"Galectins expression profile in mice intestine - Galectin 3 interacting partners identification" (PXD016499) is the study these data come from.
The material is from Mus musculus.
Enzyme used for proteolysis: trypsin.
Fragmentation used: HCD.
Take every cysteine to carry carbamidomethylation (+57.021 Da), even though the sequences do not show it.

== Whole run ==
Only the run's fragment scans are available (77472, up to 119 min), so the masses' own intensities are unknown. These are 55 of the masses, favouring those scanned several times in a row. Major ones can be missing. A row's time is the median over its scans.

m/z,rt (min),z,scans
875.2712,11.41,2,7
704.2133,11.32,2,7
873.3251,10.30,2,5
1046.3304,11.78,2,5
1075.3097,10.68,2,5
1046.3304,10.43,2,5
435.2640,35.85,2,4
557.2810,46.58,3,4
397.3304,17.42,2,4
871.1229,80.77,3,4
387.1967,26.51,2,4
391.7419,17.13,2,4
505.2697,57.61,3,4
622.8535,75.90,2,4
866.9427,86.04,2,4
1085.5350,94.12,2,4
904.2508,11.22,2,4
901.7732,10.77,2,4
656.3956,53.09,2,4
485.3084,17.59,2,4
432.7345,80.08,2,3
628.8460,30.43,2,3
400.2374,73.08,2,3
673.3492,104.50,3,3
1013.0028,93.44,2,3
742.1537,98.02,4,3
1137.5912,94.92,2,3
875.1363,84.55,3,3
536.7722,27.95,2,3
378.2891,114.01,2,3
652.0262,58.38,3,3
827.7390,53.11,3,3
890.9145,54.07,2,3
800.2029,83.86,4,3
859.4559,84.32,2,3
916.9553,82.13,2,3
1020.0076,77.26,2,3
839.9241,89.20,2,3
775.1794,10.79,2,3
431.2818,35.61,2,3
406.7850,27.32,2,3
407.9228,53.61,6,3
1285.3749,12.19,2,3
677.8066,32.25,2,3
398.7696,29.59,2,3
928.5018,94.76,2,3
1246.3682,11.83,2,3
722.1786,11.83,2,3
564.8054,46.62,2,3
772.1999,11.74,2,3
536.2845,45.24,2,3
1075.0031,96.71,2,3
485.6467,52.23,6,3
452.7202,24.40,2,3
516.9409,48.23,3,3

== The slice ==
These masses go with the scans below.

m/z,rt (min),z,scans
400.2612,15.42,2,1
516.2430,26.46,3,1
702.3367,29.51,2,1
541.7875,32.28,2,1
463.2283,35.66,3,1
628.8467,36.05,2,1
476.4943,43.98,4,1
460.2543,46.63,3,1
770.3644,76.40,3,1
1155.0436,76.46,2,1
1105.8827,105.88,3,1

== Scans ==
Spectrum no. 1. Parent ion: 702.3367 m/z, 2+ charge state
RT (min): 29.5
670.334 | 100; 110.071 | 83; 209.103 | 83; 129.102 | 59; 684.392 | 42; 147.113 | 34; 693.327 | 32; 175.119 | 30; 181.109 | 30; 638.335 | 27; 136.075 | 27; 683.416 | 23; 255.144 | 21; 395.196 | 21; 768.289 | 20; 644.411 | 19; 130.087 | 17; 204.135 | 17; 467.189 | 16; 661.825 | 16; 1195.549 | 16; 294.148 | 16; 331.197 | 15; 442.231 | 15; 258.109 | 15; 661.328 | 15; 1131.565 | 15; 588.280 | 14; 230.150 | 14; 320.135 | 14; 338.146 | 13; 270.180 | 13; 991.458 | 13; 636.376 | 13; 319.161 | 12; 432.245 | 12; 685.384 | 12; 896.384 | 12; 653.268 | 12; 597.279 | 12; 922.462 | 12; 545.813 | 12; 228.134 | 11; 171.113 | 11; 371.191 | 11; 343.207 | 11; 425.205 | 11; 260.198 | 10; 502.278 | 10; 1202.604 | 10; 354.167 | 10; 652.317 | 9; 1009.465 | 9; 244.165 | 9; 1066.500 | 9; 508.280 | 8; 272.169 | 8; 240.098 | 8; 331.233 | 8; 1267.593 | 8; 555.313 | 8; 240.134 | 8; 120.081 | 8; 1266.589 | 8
Top hit: HAEEWDKITM[Oxidation]K
Probability correct: 99%
Fragment ions:
* 670.33 = precursor-CH4SO^2
* 110.07 = Imm-H
* 209.10 = b2
* 129.10 = y1-H2O
* 147.11 = y1
* 693.33 = precursor-H2O^2
* 181.11 = a2
* 395.20 = y3
* 768.29 = b6
* 130.09 = y1-NH3
* 467.19 = b4
* 1195.55 = y9
* 294.15 = y2
* 331.20 = y3-CH4SO
* 1131.57 = y9-CH4SO
* 230.15 = y2-CH4SO
* 320.14 = b3-H2O
* 338.15 = b3
* 991.46 = b8-H2O
* 636.38 = y5
* 896.38 = b7
* 653.27 = b5
* 1202.60 = y10-CH4SO
* 1009.47 = b8
* 508.28 = y4
* 1267.59 = y10 iso1
* 1266.59 = y10

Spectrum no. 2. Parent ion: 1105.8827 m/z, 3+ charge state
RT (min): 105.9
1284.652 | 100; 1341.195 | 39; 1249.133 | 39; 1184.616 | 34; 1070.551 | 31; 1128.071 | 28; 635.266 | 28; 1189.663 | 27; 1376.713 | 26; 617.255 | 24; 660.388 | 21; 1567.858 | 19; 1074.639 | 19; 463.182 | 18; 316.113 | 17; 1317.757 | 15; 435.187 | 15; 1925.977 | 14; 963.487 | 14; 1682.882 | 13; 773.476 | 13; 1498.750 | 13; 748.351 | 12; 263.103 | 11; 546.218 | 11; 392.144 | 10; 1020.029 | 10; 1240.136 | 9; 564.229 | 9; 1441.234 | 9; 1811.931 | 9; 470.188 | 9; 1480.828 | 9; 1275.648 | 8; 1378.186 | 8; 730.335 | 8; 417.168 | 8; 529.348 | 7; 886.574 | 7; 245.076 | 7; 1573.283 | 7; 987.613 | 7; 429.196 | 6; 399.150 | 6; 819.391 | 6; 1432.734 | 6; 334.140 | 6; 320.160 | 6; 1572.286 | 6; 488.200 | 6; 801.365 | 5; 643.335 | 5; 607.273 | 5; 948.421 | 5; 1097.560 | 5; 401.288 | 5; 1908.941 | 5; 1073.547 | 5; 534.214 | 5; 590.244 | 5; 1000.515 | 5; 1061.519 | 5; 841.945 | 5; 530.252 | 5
Top hit: TAFDEAIAELDTLNEDSYKDSTLIMQLLR
Probability correct: 99%
Fragment ions:
* 1284.65 = y22^2
* 1341.20 = y23^2
* 1249.13 = y21^2
* 1184.62 = y20^2
* 1070.55 = y18^2
* 1128.07 = y19^2
* 635.27 = b6
* 1189.66 = y10
* 1376.71 = y24^2
* 617.26 = b6-H2O
* 660.39 = y5
* 1567.86 = y13
* 1074.64 = y9
* 463.18 = internal AFDE
* 316.11 = internal DEA
* 1317.76 = y11
* 435.19 = b4
* 1925.98 = y16
* 963.49 = y16^2
* 1682.88 = y14
* 773.48 = y6
* 1498.75 = y26^2
* 748.35 = b7
* 263.10 = internal FD
* 546.22 = b5-H2O
* 392.14 = internal FDE
* 1020.03 = y17^2
* 1240.14 = y21-H2O^2
* 564.23 = b5
* 1441.23 = y25^2
* 1811.93 = y15
* 1480.83 = y12
* 1275.65 = y22-H2O^2
* 730.34 = b7-H2O
* 529.35 = y4
* 245.08 = internal DE
* 987.61 = y8
* 429.20 = internal DEAI
* 819.39 = b8
* 1432.73 = y25-NH3^2
* 334.14 = internal AFD
* 320.16 = b3
* 1572.29 = y27^2
* 607.27 = a6
* 401.29 = y3
* 1908.94 = y16-NH3
* 1061.52 = b10
* 841.95 = y14^2

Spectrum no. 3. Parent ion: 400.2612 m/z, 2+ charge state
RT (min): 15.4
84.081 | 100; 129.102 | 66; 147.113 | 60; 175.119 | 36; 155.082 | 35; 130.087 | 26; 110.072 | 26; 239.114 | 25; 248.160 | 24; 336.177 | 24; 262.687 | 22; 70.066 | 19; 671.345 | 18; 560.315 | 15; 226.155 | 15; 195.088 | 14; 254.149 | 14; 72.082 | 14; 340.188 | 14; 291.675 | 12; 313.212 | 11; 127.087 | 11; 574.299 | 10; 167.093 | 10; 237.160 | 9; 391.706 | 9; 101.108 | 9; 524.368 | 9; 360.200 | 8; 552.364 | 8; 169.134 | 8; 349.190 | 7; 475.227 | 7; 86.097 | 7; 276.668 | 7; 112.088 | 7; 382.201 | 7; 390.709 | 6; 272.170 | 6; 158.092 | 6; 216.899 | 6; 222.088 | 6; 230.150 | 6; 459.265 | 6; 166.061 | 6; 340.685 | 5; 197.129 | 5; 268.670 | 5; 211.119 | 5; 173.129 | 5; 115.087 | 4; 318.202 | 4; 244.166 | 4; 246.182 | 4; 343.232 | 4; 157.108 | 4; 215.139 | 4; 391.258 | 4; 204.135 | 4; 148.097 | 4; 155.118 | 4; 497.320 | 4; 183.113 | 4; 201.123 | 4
Top hit: RKPAVTK
Probability correct: 70%
Fragment ions:
* 84.08 = Imm-K-NH3
* 129.10 = y1-H2O
* 147.11 = y1
* 130.09 = y1-NH3
* 248.16 = y2
* 70.07 = Imm-P
* 72.08 = Imm-V
* 101.11 = Imm-K
* 524.37 = a5
* 552.36 = b5
* 112.09 = Imm-R-NH3
* 230.15 = y2-H2O
* 318.20 = b6-H2O^2
* 391.26 = precursor-H2O^2
* 201.12 = y4-NH3^2

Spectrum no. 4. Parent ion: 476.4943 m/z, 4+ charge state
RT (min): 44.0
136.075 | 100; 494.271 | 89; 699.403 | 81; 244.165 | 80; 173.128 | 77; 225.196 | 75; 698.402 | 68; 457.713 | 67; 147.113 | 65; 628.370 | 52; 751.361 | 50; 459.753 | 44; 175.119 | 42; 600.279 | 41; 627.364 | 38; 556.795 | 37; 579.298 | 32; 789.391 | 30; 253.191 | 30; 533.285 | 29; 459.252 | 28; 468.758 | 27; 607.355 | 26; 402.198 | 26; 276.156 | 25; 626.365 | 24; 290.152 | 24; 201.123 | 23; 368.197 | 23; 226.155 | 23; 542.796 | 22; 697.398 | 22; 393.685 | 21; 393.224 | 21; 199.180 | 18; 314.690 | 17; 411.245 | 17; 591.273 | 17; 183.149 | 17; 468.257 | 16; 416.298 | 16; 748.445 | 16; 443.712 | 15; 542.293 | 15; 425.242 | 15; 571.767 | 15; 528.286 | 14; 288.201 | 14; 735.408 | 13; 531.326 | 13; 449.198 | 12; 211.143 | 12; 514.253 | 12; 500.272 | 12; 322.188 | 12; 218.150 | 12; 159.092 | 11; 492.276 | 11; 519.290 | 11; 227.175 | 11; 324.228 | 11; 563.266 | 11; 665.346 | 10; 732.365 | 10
Top hit: RFSHSGNQLDGPITAFR
Probability correct: 99%
Fragment ions:
* 494.27 = y4
* 457.71 = b8^2
* 175.12 = y1
* 600.28 = b11^2
* 607.36 = y5
* 393.69 = b7^2
* 393.22 = y3
* 591.27 = b11-H2O^2
* 571.77 = b10^2
* 449.20 = b8-NH3^2
* 514.25 = b9^2
* 322.19 = y2

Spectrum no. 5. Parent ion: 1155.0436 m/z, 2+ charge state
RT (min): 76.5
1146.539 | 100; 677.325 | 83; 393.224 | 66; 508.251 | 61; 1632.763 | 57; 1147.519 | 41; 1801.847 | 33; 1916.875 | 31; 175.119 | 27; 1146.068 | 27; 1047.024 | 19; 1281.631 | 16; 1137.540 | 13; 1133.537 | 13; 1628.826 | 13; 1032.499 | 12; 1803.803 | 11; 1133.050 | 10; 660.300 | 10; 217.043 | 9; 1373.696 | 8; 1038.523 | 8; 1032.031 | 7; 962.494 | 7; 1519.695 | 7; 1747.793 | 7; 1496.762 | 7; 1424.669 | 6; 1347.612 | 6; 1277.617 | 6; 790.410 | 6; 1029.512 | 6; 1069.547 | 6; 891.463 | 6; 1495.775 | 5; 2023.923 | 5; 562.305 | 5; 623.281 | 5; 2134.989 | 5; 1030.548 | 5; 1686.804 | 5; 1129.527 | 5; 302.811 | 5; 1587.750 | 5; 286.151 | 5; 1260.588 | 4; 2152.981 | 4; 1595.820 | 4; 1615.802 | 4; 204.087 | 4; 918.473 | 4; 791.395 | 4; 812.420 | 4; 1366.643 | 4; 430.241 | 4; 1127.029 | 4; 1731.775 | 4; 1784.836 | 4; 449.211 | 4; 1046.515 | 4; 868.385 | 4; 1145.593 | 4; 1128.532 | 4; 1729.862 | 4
Top hit: REYLDLTASNNFYVDDFAR
Probability correct: 99%
Fragment ions:
* 1146.54 = y9
* 677.33 = b5
* 393.22 = y3
* 508.25 = y4
* 1632.76 = y14
* 1801.85 = b15
* 1916.88 = b16
* 175.12 = y1
* 1032.50 = y8
* 660.30 = b5-NH3
* 962.49 = b8
* 1519.70 = y13
* 1747.79 = y15
* 1424.67 = b12
* 1347.61 = y11
* 1277.62 = b11
* 790.41 = b6
* 891.46 = b7
* 2023.92 = y17
* 562.31 = b4
* 623.28 = y5
* 2134.99 = b18
* 1686.80 = b14
* 1129.53 = y9-H2O iso1
* 1587.75 = b13
* 286.15 = b2
* 1260.59 = y10
* 2152.98 = y18
* 1784.84 = b15-NH3
* 449.21 = b3
* 868.39 = y7-NH3
* 1128.53 = y9-H2O

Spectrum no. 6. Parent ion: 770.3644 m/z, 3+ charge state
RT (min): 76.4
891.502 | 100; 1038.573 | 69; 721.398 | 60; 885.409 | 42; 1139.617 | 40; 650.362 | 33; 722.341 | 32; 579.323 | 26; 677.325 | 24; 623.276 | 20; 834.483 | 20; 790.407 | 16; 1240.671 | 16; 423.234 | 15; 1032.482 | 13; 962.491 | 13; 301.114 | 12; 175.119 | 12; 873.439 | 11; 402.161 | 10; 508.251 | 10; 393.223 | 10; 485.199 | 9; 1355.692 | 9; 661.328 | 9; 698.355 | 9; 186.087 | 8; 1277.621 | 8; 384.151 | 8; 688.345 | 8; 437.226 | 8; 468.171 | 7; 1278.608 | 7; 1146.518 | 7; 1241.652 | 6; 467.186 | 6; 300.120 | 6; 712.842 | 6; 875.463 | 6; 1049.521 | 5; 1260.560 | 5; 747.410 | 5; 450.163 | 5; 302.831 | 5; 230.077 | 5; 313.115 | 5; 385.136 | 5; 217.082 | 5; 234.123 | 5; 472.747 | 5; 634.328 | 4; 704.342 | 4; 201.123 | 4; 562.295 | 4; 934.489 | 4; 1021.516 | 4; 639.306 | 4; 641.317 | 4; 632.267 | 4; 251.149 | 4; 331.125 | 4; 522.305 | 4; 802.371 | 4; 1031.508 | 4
Same neutral mass as scan 5, at another charge and at about the same time. Shared peaks include scan 5's b11, y1, y3, y4, y5, y8, y9 and y10.
Top hit: REYLDLTASNNFYVDDFAR
Probability correct: 99%
Fragment ions:
* 885.41 = y7
* 722.34 = y6
* 677.33 = b5
* 623.28 = y5
* 790.41 = b6
* 1032.48 = y8
* 962.49 = b8
* 175.12 = y1
* 873.44 = b7-H2O
* 508.25 = y4
* 393.22 = y3
* 1277.62 = b11
* 437.23 = b7-H2O^2
* 1146.52 = y9
* 712.84 = b12^2
* 1049.52 = b9
* 1260.56 = y10
* 472.75 = b8-H2O^2
* 704.34 = y6-H2O
* 562.30 = b4
* 639.31 = b11^2
* 1031.51 = b9-H2O
Probably mixed in: ANDTTFGLAAGVFTR, charge 2, m/z 770.89; its peaks: b2 186.09, b3 301.11, b4 402.16, y3 423.23, y4 522.31, y5 579.32, y6 650.36, y7 721.40, y8 834.48, y9 891.50, y10 1038.57, y11 1139.62, y12 1240.67, y13 1355.69

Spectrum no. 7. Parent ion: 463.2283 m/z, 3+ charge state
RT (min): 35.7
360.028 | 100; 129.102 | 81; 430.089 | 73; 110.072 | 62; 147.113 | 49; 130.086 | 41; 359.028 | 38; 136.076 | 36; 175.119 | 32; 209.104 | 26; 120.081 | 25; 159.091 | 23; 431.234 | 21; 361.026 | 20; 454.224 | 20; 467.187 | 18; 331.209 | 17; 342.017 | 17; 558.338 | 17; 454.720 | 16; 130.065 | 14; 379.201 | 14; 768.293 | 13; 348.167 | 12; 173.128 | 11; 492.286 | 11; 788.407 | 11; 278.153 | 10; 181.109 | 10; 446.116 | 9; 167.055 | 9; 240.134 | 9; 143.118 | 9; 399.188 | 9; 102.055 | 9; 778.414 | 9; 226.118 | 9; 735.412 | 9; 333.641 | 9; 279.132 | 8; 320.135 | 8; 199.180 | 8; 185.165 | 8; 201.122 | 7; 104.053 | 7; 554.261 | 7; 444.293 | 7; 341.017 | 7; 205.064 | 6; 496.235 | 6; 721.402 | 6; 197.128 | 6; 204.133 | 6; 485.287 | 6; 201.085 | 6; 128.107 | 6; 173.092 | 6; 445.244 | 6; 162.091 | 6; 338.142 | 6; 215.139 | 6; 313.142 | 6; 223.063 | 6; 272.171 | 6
Against scan 1, the neutral mass is about 16.00 Da lighter. Recurring here: scan 1's b2, b3, b4, b6 and y1. Moved by the same mass: that scan's y2 to 278.15, y3 to 379.20, y4 to 492.29.
Top hit: HAEEWDKITMK
Probability correct: 99%
Fragment ions:
* 129.10 = y1-H2O
* 110.07 = Imm-H
* 147.11 = y1
* 130.09 = y1-NH3
* 209.10 = b2
* 159.09 = Imm-W
* 467.19 = b4
* 379.20 = y3
* 768.29 = b6
* 492.29 = y4
* 278.15 = y2
* 181.11 = a2
* 102.06 = Imm-E
* 735.41 = y6
* 320.14 = b3-H2O
* 104.05 = Imm-M
* 496.24 = b8-H2O^2
* 338.14 = b3

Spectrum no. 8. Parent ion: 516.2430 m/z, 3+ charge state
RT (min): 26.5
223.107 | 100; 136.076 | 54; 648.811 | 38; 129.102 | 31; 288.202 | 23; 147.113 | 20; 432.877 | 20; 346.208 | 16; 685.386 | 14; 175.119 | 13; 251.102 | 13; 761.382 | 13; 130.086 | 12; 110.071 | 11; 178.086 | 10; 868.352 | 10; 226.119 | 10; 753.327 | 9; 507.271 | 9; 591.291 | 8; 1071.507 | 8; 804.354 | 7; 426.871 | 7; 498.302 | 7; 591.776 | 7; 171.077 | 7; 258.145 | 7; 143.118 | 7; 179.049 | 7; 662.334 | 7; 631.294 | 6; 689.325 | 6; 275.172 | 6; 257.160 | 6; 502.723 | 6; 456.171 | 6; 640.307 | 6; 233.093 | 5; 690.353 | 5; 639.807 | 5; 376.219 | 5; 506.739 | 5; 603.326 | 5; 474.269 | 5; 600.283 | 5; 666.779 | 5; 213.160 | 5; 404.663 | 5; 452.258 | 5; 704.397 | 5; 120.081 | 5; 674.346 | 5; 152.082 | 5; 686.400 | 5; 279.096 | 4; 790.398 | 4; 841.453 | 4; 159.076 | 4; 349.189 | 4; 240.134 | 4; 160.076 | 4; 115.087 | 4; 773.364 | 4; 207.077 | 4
Top hit: SYPQDDHTNLTQK
Probability correct: 99%
Fragment ions:
* 223.11 = a2
* 136.08 = Imm-Y
* 648.81 = y11^2
* 129.10 = y1-H2O
* 147.11 = y1
* 432.88 = y11^3
* 251.10 = b2
* 130.09 = y1-NH3
* 110.07 = Imm-H
* 226.12 = internal PQ
* 1071.51 = y9
* 591.78 = y10-NH3^2
* 258.15 = y2-NH3
* 275.17 = y2
* 257.16 = y2-H2O
* 456.17 = internal PQDD
* 640.31 = y11-NH3^2
* 233.09 = b2-H2O
* 639.81 = y11-H2O^2
* 376.22 = y3
* 600.28 = y10^2
* 704.40 = y6
* 841.45 = y7

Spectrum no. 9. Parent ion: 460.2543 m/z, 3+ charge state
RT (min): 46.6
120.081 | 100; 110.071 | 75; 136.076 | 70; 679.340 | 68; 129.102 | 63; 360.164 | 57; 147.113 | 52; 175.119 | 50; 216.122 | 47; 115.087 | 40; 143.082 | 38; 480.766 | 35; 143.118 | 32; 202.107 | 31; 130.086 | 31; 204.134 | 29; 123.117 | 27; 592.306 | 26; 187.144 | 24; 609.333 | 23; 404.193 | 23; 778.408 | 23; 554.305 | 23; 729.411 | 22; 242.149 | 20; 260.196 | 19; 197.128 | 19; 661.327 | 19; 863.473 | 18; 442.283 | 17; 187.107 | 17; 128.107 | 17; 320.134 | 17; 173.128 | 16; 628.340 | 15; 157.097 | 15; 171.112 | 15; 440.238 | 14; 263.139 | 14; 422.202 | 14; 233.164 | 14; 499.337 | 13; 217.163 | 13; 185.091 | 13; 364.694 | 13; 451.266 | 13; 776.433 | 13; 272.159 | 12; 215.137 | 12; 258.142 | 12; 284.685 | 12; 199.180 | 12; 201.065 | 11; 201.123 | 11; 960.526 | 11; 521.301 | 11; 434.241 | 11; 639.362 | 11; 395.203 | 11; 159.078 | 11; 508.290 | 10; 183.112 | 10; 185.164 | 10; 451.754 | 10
Top hit: TGIFPSNYVRPK
Probability correct: 99%
Fragment ions:
* 120.08 = Imm-F
* 136.08 = Imm-Y
* 129.10 = y1-H2O
* 147.11 = y1
* 480.77 = y8^2
* 130.09 = y1-NH3
* 554.31 = y9^2
* 863.47 = y7
* 499.34 = y4
* 776.43 = y6
* 272.16 = b3
* 960.53 = y8
* 639.36 = y11^2
* 159.08 = b2

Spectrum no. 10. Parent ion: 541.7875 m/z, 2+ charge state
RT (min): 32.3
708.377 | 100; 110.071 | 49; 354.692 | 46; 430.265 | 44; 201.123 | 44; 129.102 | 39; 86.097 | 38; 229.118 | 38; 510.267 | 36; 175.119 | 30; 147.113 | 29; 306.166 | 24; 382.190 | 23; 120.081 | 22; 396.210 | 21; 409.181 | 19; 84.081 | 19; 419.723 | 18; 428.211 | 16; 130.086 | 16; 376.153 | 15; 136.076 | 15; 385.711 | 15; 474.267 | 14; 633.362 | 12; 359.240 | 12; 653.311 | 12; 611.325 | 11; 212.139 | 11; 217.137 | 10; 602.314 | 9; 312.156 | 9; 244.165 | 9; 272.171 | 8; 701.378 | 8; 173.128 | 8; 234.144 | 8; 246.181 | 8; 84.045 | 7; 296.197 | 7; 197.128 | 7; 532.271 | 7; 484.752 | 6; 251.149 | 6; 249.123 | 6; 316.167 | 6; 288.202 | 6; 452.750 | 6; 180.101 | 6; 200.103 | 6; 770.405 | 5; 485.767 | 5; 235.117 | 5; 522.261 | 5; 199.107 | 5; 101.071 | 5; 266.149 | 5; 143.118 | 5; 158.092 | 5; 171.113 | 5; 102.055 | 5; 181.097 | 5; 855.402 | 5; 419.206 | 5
Top hit: MLHVGDPSVK
Probability correct: 99%
Fragment ions:
* 110.07 = Imm-H
* 430.27 = y4
* 129.10 = y1-H2O
* 86.10 = Imm-L/I
* 147.11 = y1
* 382.19 = b3
* 409.18 = internal HVGD
* 84.08 = Imm-K-NH3
* 419.72 = y8^2
* 130.09 = y1-NH3
* 653.31 = b6
* 217.14 = a2
* 602.31 = y6
* 701.38 = y7
* 246.18 = y2

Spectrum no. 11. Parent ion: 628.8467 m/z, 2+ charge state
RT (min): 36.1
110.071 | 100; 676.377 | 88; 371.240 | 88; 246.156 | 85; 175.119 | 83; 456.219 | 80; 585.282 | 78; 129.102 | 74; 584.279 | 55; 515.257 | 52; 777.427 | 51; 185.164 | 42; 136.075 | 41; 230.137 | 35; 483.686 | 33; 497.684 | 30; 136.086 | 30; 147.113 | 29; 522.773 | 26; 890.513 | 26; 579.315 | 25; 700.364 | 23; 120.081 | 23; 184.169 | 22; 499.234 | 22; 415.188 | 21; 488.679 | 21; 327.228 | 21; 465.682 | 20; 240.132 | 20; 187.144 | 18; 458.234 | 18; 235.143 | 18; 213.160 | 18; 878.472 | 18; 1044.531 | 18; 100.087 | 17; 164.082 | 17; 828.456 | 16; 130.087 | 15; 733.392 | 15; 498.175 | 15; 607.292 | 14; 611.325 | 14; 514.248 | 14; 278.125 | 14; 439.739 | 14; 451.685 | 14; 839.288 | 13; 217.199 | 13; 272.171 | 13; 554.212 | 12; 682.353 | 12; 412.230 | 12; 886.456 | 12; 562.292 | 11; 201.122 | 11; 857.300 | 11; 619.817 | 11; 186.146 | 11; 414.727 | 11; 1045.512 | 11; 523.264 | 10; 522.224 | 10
Top hit: VLSEKDVDPVR
Probability correct: 99%
Fragment ions:
* 371.24 = y3
* 175.12 = y1
* 185.16 = a2
* 522.77 = y9^2
* 579.32 = y10^2
* 700.36 = y6
* 213.16 = b2
* 1044.53 = y9
* 828.46 = y7
* 682.35 = y6-H2O
* 886.46 = b8
* 414.73 = y7^2

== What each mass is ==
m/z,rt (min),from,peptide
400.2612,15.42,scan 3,RKPAVTK (uncertain)
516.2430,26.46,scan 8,SYPQDDHTNLTQK
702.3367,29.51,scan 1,HAEEWDKITM[Oxidation]K
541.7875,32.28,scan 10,MLHVGDPSVK
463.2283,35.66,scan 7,HAEEWDKITMK
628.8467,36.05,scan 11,VLSEKDVDPVR
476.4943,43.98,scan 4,RFSHSGNQLDGPITAFR
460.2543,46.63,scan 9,TGIFPSNYVRPK
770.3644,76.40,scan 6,REYLDLTASNNFYVDDFAR
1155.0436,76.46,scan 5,REYLDLTASNNFYVDDFAR
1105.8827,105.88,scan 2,TAFDEAIAELDTLNEDSYKDSTLIMQLLR